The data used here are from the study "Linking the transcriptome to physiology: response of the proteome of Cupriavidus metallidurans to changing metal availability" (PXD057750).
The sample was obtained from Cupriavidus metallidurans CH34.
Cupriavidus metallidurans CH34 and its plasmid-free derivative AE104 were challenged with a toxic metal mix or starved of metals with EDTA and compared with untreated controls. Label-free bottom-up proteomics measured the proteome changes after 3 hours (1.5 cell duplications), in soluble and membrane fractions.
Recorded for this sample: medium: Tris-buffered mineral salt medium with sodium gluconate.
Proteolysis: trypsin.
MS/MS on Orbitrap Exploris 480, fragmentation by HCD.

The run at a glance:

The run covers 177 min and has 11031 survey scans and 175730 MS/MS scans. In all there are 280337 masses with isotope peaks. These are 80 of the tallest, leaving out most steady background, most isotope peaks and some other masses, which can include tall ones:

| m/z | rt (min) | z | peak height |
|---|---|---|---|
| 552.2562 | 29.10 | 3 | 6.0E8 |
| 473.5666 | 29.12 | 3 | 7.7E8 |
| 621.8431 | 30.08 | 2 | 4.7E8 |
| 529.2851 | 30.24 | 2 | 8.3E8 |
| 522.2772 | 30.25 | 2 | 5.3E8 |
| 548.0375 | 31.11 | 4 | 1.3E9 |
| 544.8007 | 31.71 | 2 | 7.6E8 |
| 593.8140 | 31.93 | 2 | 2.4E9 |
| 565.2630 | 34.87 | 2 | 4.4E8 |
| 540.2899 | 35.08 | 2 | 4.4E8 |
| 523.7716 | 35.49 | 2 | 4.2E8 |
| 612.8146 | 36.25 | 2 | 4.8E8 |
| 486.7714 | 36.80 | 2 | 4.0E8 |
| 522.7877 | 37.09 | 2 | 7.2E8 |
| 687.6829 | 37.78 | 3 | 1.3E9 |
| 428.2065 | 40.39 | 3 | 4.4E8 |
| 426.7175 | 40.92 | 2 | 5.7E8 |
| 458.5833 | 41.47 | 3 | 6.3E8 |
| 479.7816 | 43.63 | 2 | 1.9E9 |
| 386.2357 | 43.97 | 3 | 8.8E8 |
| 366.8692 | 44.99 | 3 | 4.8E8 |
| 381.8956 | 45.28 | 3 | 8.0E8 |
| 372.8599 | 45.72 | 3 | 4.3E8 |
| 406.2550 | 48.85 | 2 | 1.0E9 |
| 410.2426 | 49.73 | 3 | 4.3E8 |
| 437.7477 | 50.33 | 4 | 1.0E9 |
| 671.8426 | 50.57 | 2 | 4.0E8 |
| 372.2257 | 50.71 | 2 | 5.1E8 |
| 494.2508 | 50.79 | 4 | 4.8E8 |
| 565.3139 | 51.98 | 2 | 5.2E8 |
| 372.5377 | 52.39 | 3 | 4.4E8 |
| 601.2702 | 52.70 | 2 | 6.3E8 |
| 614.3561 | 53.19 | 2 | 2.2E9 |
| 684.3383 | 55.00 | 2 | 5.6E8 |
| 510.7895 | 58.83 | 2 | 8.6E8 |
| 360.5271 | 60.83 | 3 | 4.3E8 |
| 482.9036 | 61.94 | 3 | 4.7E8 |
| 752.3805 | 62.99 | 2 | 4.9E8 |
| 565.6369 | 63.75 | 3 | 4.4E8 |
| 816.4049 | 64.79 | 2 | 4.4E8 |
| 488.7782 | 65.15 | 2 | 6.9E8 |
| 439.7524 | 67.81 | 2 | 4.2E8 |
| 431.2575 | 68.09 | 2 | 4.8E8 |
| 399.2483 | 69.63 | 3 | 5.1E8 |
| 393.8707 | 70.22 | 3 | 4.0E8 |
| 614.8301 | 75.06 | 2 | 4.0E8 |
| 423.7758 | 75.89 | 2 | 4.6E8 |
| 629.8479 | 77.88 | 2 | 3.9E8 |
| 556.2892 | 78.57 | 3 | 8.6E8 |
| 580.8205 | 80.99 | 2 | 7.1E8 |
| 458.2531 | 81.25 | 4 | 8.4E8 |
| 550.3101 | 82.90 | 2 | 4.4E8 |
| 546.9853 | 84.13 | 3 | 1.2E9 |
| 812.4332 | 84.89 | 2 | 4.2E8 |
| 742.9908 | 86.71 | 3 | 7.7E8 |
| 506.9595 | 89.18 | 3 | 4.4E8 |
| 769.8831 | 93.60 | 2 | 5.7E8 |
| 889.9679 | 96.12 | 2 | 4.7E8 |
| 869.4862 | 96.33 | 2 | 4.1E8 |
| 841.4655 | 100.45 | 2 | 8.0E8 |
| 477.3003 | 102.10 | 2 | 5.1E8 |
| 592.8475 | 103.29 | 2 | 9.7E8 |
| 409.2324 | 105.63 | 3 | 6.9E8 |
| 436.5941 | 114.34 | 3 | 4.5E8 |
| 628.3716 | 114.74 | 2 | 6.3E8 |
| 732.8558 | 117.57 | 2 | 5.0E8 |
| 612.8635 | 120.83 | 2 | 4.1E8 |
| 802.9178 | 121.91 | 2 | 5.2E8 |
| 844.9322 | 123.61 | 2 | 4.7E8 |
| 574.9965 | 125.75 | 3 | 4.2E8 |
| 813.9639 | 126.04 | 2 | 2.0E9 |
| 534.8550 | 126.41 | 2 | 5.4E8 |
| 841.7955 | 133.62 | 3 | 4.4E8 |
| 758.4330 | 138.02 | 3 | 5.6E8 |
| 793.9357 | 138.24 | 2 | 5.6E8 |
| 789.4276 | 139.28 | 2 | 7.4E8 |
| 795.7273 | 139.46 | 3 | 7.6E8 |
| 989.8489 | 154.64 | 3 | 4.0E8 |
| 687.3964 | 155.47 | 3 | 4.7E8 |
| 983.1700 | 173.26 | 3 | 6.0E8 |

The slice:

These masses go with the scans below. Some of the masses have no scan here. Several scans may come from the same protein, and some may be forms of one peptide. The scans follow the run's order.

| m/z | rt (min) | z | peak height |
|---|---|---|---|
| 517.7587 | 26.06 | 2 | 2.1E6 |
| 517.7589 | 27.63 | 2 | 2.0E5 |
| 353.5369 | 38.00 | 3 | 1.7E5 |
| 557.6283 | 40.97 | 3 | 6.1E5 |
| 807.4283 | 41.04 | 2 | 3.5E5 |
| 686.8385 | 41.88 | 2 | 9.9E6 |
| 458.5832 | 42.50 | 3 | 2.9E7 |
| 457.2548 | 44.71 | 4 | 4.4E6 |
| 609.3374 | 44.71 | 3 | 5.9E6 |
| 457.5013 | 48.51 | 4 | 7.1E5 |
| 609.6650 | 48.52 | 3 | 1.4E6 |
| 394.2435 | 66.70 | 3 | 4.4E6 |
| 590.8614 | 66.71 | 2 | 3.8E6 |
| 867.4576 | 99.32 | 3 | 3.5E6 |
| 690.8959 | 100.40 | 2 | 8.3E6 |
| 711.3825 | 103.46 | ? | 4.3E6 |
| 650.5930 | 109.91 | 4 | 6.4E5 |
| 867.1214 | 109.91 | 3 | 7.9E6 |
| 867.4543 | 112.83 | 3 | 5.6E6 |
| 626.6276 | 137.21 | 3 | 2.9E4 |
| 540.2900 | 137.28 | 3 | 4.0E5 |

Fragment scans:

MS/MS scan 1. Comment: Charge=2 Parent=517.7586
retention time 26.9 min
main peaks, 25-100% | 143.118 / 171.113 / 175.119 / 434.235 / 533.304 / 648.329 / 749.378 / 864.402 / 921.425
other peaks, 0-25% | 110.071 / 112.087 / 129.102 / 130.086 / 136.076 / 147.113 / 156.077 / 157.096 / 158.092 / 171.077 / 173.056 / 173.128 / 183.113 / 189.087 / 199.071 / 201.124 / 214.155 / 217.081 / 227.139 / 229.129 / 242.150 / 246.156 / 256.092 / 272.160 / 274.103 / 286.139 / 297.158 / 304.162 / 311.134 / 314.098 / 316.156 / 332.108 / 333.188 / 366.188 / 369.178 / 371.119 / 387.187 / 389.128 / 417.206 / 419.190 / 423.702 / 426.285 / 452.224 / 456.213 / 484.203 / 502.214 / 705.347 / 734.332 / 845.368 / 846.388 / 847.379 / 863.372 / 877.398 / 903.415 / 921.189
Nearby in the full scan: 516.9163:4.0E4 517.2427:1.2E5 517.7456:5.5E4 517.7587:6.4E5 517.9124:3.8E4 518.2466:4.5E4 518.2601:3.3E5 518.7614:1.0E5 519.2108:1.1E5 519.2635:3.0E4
Fragment matches: y9 921.43 | a2 143.12 | y5 533.30 | y7 749.38 | y4 434.24 | y6 648.33 | y8 864.40 | b2 171.11 | y1 175.12 | b3 286.14 | y3 333.19 | int. DT 217.08 | y9-H2O 903.42 | int. TS 189.09 | int. GDT 274.10 | int. DT-H2O 199.07 | int. DTD 332.11 | int. GDTD 389.13 | y4-NH3 417.21 | y8-H2O 846.39 | y2 246.16 | int. TS-H2O 171.08 | y1-NH3 158.09 | y2-NH3 229.13 | int. DTD-H2O 314.10 | b4 387.19 | b5 502.21 | int. VT-CO 173.13 | int. VT-H2O 183.11 | int. GDT-H2O 256.09 | y8-NH3 847.38 | int. VT 201.12 | Imm-R-NH3 112.09 | y7-H2O^2 366.19 | b4-H2O 369.18 | int. GD 173.06 | b5-H2O 484.20 | y8-H2O^2 423.70
Putative IDs:
  LGDTDVTSAR, very high

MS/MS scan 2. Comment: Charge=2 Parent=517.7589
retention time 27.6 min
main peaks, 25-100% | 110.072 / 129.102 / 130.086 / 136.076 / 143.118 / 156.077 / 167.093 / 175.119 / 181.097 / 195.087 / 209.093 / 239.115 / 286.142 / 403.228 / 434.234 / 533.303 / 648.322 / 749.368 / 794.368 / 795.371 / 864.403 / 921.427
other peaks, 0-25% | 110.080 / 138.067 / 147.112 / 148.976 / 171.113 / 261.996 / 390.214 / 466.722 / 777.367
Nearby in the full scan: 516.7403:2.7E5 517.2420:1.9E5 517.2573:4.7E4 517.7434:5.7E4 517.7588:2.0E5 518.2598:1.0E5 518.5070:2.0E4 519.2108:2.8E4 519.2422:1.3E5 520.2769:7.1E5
Same precursor as scan 1. Recurring here: scan 1's b3, y1, y4, y5, y6, y7, y8 and y9.
Fragment matches: y9 921.43 | y1 175.12 | y5 533.30 | y6 648.32 | y4 434.23 | y8 864.40 | y7 749.37 | a2 143.12 | b3 286.14 | b2 171.11
Putative IDs:
  LGDTDVTSAR, very high

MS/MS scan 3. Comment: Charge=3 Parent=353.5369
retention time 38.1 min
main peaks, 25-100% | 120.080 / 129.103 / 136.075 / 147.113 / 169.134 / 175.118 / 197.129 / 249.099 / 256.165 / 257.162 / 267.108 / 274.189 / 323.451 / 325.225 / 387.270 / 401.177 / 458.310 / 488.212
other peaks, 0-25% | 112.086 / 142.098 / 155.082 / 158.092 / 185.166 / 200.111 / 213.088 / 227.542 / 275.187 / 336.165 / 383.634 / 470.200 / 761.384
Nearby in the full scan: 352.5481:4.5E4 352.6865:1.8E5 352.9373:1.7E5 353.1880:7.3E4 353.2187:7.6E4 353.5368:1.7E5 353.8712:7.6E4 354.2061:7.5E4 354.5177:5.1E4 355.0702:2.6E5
Fragment matches: y1 175.12 | y2 274.19 | y4 458.31 | b4 488.21 | y3 387.27 | b3 401.18 | y2-NH3 257.16 | y1-NH3 158.09 | b4-H2O 470.20 | Imm-R-NH3 112.09
Putative IDs:
  REDSLALVR, very high

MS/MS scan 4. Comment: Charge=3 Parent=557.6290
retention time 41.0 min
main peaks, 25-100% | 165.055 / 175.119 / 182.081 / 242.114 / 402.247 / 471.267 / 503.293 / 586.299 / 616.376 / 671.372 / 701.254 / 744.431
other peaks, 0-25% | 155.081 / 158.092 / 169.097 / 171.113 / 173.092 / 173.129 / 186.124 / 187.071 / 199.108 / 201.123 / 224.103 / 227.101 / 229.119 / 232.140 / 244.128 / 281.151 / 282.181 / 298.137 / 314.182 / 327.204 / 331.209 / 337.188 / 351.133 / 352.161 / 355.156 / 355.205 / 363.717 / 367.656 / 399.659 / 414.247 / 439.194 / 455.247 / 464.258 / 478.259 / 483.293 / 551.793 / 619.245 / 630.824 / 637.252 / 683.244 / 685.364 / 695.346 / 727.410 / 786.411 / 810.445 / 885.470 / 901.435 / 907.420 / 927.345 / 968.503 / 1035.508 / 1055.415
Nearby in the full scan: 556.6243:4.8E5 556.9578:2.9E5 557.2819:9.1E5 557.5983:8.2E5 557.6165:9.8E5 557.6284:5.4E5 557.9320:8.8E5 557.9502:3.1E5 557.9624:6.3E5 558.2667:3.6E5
Fragment matches: y6 586.30 | y5 471.27 | y1 175.12 | b6 671.37 | y7 685.36 | y4 414.25 | b2-NH3 282.18 | b9-H2O 968.50 | b8 885.47 | y8 786.41 | y9 901.44 | y1-NH3 158.09 | int. SGV 244.13
Putative IDs:
  LK[Carbamidomethyl]SGVEVDTVDGPAAR, low
  [Carbamidomethyl]-LKSGVEVDTVDGPAAR, very low

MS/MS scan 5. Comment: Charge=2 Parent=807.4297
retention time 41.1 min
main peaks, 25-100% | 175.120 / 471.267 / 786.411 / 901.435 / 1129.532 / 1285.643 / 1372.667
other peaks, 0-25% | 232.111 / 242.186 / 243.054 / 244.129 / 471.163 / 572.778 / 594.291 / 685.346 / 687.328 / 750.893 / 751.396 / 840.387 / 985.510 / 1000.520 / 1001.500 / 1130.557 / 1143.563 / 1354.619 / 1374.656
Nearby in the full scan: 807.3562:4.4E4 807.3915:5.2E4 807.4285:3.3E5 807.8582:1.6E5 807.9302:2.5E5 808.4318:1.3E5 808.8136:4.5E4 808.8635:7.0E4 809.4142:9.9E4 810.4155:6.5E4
Fragment matches: y5 471.27 | y14 1372.67 | y11 1129.53 | y1 175.12 | y8 786.41 | y9 901.44 | y13 1285.64 | b2 242.19 | y10 1000.52 | int. SGV 244.13 | y15^2 750.89
Putative IDs:
  LKSGVEVDTVDGPAAR, very high

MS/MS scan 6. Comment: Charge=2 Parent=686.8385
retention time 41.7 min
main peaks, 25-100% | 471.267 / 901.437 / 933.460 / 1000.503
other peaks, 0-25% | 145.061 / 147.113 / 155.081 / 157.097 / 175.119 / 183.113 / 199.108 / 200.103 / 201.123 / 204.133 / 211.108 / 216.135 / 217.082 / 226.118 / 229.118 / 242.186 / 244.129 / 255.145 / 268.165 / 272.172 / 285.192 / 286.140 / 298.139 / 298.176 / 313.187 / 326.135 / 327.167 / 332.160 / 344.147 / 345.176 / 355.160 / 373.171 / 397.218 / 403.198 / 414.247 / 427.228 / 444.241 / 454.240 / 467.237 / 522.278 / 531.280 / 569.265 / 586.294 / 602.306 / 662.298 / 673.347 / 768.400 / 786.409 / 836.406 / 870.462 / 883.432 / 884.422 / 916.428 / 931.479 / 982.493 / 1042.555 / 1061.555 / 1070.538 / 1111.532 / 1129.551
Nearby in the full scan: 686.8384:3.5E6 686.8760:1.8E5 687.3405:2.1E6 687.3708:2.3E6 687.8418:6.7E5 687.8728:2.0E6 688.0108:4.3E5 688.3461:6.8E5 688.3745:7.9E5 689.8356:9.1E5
Against scan 5, this peptide measures about 241.18 Da lighter. The peaks in common include that scan's y1, y5, y8, y9, y10 and y11.
Fragment matches: y5 471.27 | y9 901.44 | y10 1000.50 | b3 244.13 | y8 786.41 | y6 586.29 | b4 373.17 | y11 1129.55 | y1 175.12 | int. VE 229.12 | int. TV 201.12 | int. GP 155.08 | b4-H2O 355.16 | y11-H2O 1111.53 | a4 345.18 | y5-NH3 454.24 | y9-H2O 883.43 | b2 145.06 | b3-H2O 226.12 | y4 414.25 | int. GV 157.10 | int. GVE 286.14 | a3 216.14 | int. EVD-H2O 326.14 | int. TV-H2O 183.11 | int. VE-H2O 211.11 | int. DT 217.08 | y10-H2O 982.49 | y4-NH3 397.22 | y8-H2O 768.40 | int. EVD 344.15
Putative IDs:
  SGVEVDTVDGPAAR, very high
Likely co-fragmented peptide: AGALKPYAAMQPR [z=2] - b3 200.10 | y2 272.17 | b4 313.19 | y5 602.31 | y6 673.35 | y7 836.41 | y8 933.46 | y9 1061.56

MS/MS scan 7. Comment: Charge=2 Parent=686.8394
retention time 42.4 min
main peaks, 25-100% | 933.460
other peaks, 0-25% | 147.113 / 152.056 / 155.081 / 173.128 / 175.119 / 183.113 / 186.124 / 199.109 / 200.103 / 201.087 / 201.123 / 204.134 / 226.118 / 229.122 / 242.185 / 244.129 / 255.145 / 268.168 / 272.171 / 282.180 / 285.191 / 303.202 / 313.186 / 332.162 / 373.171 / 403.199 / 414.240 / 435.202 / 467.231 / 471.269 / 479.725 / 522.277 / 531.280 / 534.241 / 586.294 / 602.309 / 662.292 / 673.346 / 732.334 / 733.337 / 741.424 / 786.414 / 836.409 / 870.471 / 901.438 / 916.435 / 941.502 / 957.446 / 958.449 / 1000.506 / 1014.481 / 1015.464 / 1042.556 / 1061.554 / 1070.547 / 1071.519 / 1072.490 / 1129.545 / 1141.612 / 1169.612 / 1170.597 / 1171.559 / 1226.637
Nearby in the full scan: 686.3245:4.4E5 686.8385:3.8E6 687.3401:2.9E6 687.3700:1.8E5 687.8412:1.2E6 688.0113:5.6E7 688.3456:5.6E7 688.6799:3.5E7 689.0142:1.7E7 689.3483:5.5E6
The same precursor as scan 6. Shared peaks include scan 6's y1, y4, y5, y6, y8, y9, y10 and y11.
Fragment matches: y5 471.27 | y9 901.44 | b3-H2O 226.12 | y1 175.12 | y10 1000.51 | b3 244.13 | y8 786.41 | b4 373.17 | y6 586.29 | y11 1129.55 | y4 414.24
Putative IDs:
  SGVEVDTVDGPAAR, very high
Likely co-fragmented peptide: AGALKPYAAMQPR [z=2] - b3 200.10 | y2 272.17 | b4 313.19 | y5 602.31 | y6 673.35 | y7 836.41 | y8 933.46 | y9 1061.55

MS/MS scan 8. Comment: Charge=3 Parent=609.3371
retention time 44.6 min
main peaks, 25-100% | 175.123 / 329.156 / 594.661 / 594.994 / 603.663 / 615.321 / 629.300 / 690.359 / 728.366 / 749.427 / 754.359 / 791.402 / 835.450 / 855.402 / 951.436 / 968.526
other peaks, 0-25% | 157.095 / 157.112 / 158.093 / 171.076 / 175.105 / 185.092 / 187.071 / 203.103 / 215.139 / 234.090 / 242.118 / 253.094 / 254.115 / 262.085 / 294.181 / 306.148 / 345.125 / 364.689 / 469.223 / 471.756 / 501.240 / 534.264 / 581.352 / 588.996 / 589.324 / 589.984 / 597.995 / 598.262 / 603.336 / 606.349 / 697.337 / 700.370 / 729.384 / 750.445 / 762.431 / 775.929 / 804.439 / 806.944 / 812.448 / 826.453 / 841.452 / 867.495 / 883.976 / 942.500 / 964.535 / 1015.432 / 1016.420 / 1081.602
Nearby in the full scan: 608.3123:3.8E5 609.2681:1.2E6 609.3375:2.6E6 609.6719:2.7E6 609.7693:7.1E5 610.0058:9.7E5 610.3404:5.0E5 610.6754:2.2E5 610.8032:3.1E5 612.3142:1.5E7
Fragment matches: precursor-NH3^3 603.66 | y5 615.32 | y13^2 749.43 | b6 629.30 | b3 329.16 | y15^2 835.45 | b7 728.37 | y8-NH3 968.53 | y9-NH3 1081.60 | y7-NH3 867.50 | precursor-H2O^3 603.34 | b6-H2O^2 306.15 | b5 501.24 | b11^2 606.35 | a7 700.37 | b8 841.45 | int. LT 215.14 | b15^2 826.45 | b9 942.50 | y1-NH3 158.09 | b9^2 471.76 | b5-H2O^2 242.12 | y14^2 806.94 | b14^2 775.93 | b7^2 364.69 | int. DA 187.07
Putative IDs:
  RGDATQVLTLRPNQTR, very high
Likely co-fragmented peptide: TTC[Carbamidomethyl]TGVEM[Oxidation]FR [z=2] - b2 203.10 | y3 469.22 | y4 598.26 | y5 697.34 | y6 754.36 | y7 855.40 | y8 1015.43

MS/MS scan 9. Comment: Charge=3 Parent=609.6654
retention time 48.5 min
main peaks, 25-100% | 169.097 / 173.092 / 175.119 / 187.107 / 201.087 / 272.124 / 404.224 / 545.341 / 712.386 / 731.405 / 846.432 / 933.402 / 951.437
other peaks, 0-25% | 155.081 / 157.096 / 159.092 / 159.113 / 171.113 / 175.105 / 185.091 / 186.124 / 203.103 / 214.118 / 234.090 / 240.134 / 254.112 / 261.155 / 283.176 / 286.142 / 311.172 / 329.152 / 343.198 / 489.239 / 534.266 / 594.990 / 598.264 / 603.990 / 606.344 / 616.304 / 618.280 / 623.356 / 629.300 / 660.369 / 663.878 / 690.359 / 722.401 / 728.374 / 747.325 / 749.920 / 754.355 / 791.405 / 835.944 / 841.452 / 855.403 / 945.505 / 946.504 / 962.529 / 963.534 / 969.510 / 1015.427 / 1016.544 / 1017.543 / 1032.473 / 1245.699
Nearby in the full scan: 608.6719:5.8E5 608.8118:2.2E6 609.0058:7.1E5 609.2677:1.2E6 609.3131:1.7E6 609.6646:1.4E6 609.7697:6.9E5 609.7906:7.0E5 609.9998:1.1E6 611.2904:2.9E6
Relative to scan 8, this peptide measures about 0.98 Da heavier. Shared peaks include scan 8's b6, b7, b8 and b11^2. Shifted by that mass, divided by the ion's charge: that scan's y5 to 616.30, y13^2 to 749.92, y15^2 to 835.94.
Fragment matches: b13^2 712.39 | y1 175.12 | y3 404.22 | precursor-NH3^3 603.99 | y5 616.30 | b7 728.37 | y13^2 749.92 | b6 629.30 | y15^2 835.94 | y8-NH3 969.51 | y11^2 663.88 | b8 841.45 | b11^2 606.34
Putative IDs:
  RGDATQVLTLRPN[Deamidated]QTR, very high

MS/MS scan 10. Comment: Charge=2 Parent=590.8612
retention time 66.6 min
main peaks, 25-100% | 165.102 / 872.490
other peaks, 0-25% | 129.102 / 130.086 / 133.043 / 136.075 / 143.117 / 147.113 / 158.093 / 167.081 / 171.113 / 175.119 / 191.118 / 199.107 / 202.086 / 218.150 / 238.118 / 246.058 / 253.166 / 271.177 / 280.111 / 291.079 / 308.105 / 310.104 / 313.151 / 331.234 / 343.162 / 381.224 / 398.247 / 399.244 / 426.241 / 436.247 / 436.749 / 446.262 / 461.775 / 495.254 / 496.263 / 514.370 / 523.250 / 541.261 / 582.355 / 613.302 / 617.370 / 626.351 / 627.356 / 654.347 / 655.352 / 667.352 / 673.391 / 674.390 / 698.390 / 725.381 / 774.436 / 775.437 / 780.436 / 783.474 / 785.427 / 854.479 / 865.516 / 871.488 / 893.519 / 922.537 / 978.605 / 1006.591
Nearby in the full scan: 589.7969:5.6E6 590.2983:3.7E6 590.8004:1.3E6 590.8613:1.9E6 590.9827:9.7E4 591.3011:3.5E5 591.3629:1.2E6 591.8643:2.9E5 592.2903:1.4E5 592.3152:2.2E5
Fragment matches: y7 783.47 | y1 175.12 | b7 667.35 | y4 514.37 | b4 398.25 | b8 780.44 | b9 893.52 | y2-NH3 271.18 | y1-NH3 158.09 | y8-NH3 922.54 | y8-NH3^2 461.78 | b4-NH3 381.22
Putative IDs:
  AGIRPGDIILR, very high
Likely co-fragmented peptide: FC[Carbamidomethyl]PTGGIDLAK [z=2] - y1 147.11 | y2 218.15 | b2 308.11 | y3 331.23 | y4 446.26 | y7 673.39 | y8 774.44 | y9 871.49

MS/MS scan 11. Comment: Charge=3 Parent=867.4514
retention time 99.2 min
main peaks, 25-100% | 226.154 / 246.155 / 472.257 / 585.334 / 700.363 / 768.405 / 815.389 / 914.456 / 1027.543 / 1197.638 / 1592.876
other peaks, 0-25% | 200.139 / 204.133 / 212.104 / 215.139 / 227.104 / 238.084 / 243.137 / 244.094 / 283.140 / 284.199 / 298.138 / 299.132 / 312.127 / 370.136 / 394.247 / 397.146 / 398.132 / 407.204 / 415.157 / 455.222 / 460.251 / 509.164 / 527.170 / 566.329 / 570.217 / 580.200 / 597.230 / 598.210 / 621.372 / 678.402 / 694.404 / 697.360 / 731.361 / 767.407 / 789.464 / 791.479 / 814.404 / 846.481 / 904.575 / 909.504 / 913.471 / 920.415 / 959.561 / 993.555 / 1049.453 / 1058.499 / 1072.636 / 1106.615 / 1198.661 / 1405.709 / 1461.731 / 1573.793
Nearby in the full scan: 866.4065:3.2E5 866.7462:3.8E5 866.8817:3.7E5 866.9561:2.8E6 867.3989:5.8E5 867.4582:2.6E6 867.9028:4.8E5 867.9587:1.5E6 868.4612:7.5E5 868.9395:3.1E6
Fragment matches: y8 914.46 | y7 815.39 | y5 585.33 | int. PK 226.15 | y6 700.36 | y4 472.26 | y15 1592.88 | y11 1197.64 | y9 1027.54 | y2 246.16 | int. PKPNAL 621.37 | int. PNA 283.14 | y19^2 993.56 | y17^2 909.50 | b7-NH3 598.21 | y4-NH3 455.22 | b5 415.16 | int. PN 212.10 | int. PE 227.10 | b5-H2O 397.15 | int. NE 244.09 | b7-H2O 597.23 | b17 1573.79 | b6-NH3 527.17 | int. EAP 298.14 | int. PNALGL 566.33 | int. PAPK 394.25 | b5-NH3 398.13
Putative IDs:
  GGGNEEAPAPKPNALGLIVN[Deamidated]DIPEAR, high

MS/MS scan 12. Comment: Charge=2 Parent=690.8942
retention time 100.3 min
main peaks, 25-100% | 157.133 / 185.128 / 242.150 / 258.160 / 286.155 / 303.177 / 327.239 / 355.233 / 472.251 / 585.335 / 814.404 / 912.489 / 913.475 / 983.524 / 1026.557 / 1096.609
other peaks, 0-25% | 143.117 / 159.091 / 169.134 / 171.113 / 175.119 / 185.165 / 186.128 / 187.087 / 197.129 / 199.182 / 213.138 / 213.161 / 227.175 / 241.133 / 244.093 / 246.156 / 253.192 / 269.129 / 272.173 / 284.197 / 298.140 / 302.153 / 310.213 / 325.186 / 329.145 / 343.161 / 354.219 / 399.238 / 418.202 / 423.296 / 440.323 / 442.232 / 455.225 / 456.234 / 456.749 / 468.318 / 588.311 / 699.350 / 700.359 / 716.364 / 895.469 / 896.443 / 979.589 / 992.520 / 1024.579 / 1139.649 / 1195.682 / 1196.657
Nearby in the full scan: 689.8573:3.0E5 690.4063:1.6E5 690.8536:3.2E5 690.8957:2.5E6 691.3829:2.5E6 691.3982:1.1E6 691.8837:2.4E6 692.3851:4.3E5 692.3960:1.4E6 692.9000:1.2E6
Compared with scan 11, the neutral mass is about 1219.56 Da lighter. Recurring here: scan 11's y2, y4, y5 and y6.
Fragment matches: y8 913.48 | b3 242.15 | y5 585.34 | y9 1026.56 | y7 814.40 | y4 472.25 | a4 327.24 | b4 355.23 | a2 157.13 | b2 185.13 | y11 1196.66 | y1 175.12 | int. LGL 284.20 | y2 246.16 | y4-NH3 455.23 | y6 700.36 | int. LG 171.11 | int. LG-CO 143.12 | int. IV-CO 185.17 | a5 440.32 | y10 1139.65 | y8-H2O 895.47 | int. IV 213.16 | int. LI 227.18 | int. IVND 442.23 | int. NDI 343.16 | y8-NH3 896.44 | int. VND 329.15 | b5 468.32 | int. LI-CO 199.18 | int. PEA 298.14
Putative IDs:
  ALGLIVNDIPEAR, very high

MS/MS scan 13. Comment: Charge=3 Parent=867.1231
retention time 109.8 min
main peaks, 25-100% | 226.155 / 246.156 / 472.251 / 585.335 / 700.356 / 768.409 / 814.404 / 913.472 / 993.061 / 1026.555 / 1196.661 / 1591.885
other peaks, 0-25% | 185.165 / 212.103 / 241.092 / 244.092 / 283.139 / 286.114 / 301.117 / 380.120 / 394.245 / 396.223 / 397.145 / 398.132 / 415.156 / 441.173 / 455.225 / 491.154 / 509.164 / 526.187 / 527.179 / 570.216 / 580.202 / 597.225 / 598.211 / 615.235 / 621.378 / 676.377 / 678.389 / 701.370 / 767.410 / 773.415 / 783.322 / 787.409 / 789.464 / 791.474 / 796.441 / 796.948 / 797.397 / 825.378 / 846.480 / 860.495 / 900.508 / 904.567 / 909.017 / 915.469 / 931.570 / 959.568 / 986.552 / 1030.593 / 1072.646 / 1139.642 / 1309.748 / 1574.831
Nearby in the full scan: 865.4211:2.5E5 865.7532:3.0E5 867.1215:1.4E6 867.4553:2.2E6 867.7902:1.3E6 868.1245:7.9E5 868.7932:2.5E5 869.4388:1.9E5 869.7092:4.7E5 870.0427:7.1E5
Against scan 11, the neutral mass is about 0.98 Da lighter. The peaks in common include scan 11's b5, y2, y4, y5 and y6. Shifted by that mass: scan 11's y7 to 814.40, y8 to 913.47, y9 to 1026.56, y11 to 1196.66, y15 to 1591.89.
Fragment matches: y8 913.47 | y5 585.34 | int. PK 226.16 | y4 472.25 | y7 814.40 | y11 1196.66 | y9 1026.56 | y15 1591.89 | y2 246.16 | y19^2 993.06 | y6 700.36 | y17^2 909.02 | y4-NH3 455.23 | b7-NH3 598.21 | int. PNA 283.14 | b5-NH3 398.13 | b5 415.16 | b4 286.11 | y10 1139.64 | b7 615.24 | int. NE 244.09 | y12 1309.75 | int. PAPK 394.25 | int. PN 212.10 | y16^2 860.50 | y15^2+i 796.95 | int. GNE 301.12 | y15^2 796.44 | int. PNAL 396.22 | b7-H2O 597.23 | b9 783.32 | b6-H2O 526.19 | b5-H2O 397.15 | y17-NH3^2 900.51
Putative IDs:
  GGGNEEAPAPKPNALGLIVNDIPEAR, very high

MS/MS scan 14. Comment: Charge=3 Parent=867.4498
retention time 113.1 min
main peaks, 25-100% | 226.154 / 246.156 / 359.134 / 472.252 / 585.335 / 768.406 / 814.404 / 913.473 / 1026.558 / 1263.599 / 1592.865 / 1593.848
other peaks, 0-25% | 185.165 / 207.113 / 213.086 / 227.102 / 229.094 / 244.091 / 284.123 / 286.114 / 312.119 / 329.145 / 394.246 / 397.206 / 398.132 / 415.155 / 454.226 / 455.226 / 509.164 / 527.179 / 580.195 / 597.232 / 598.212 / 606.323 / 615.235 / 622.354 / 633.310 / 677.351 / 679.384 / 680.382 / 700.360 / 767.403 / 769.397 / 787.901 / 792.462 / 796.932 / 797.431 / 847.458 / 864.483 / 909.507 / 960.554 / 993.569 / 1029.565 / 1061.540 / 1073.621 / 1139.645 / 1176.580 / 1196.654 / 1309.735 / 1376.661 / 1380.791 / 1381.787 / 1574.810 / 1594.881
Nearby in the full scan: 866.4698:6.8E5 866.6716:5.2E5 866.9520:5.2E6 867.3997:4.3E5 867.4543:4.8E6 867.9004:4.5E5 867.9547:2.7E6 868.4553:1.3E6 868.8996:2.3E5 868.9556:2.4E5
Same precursor as scan 11, but 14 min later. A modification may sit on another residue here, which would move the fragments between the two sites. The peaks in common include that scan's b5, y2, y4, y5, y6, y15, y17^2 and y19^2.
Fragment matches: y8 913.47 | y5 585.34 | int. PK 226.15 | y7 814.40 | y4 472.25 | y15 1592.87 | y9 1026.56 | y2 246.16 | y11 1196.65 | y19^2 993.57 | y6 700.36 | y15^2+i 797.43 | y17^2 909.51 | y13+i 1381.79 | y15^2 796.93 | y4-NH3 455.23 | b7-NH3 598.21 | y13 1380.79 | b5 415.16 | int. PAPKPN[Deamidated] 606.32 | int. PKPN[Deamidated]AL 622.35 | b17^2 787.90 | b5-NH3 398.13 | y12 1309.74 | y10 1139.65 | int. PN[Deamidated]AL 397.21 | b7-H2O 597.23 | int. PAPK 394.25 | int. VND 329.15 | b4 286.11 | b7 615.24 | int. PN[Deamidated]A 284.12 | int. GGN 229.09 | int. PN[Deamidated] 213.09 | b6-NH3 527.18 | int. NE 244.09 | int. PE 227.10 | int. PN[Deamidated]ALG 454.23
Putative IDs:
  GGGNEEAPAPKPN[Deamidated]ALGLIVNDIPEAR, high

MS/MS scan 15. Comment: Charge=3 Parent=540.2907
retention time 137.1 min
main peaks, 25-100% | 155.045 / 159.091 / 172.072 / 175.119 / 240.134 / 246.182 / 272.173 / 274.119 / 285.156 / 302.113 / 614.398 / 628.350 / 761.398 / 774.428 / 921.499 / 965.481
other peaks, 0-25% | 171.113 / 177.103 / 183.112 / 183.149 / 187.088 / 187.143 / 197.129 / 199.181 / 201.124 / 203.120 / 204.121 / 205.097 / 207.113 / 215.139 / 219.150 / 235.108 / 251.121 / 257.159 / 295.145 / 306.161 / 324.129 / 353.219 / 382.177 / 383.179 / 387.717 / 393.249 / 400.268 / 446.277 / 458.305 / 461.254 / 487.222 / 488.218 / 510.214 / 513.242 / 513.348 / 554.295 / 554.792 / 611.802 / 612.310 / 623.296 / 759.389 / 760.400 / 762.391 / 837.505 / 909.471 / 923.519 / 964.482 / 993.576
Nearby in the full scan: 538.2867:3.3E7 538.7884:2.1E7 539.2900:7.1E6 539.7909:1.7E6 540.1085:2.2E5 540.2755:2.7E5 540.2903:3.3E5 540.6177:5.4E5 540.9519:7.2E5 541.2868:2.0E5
Fragment matches: none made
Putative IDs: no reliable match

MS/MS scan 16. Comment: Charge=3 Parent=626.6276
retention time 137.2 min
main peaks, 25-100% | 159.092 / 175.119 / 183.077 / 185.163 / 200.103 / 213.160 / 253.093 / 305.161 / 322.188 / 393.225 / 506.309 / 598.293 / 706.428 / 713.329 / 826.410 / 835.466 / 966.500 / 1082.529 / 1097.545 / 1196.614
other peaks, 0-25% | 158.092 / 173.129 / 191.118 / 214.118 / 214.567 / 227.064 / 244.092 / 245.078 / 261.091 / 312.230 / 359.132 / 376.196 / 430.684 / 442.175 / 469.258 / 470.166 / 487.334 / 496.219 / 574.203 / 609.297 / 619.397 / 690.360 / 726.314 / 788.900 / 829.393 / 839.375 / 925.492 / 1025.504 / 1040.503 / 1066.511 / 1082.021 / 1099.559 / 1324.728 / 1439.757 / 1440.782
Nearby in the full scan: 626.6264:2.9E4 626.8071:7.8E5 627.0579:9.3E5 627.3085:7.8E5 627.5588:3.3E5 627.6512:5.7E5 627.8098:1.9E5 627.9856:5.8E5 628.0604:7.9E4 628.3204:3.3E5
Fragment matches: none made
Putative IDs: unknown

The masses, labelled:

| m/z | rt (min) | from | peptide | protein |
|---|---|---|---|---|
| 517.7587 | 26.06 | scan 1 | LGDTDVTSAR | mucD |
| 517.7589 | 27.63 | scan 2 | LGDTDVTSAR | mucD |
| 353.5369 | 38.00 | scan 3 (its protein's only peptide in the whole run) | REDSLALVR | (S)-2-hydroxy-acid oxidase 1 (Q1LQ51) (rests on one peptide) |
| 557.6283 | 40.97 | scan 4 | LK[Carbamidomethyl]SGVEVDTVDGPAAR (site uncertain) | mucD |
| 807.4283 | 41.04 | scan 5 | LKSGVEVDTVDGPAAR | mucD |
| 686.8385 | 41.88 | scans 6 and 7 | SGVEVDTVDGPAAR | mucD |
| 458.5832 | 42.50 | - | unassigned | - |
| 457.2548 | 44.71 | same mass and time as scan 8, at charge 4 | RGDATQVLTLRPNQTR | mucD |
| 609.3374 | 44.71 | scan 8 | RGDATQVLTLRPNQTR | mucD |
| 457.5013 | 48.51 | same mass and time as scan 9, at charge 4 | RGDATQVLTLRPN[Deamidated]QTR | mucD |
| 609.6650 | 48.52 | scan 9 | RGDATQVLTLRPN[Deamidated]QTR | mucD |
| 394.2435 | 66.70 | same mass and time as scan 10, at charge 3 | AGIRPGDIILR | mucD |
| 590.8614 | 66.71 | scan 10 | AGIRPGDIILR | mucD |
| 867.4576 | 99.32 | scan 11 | GGGNEEAPAPKPNALGLIVN[Deamidated]DIPEAR | mucD |
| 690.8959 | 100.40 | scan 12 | ALGLIVNDIPEAR | mucD |
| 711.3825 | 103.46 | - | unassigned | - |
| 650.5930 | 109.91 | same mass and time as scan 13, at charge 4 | GGGNEEAPAPKPNALGLIVNDIPEAR | mucD |
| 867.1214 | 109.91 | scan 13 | GGGNEEAPAPKPNALGLIVNDIPEAR | mucD |
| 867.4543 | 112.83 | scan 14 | GGGNEEAPAPKPN[Deamidated]ALGLIVNDIPEAR | mucD |
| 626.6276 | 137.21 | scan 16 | unassigned | - |
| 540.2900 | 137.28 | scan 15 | unassigned | - |

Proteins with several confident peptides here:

- Scans 1, 2, 4, 5, 6, 7, 8, 9, 10, 11, 12, 13 and 14: 7 peptides of Probable periplasmic serine endoprotease DegP-like (mucD, Q1LKM7). These scans cover residues 398-423, 429-465 and 486-501 of its 501 residues.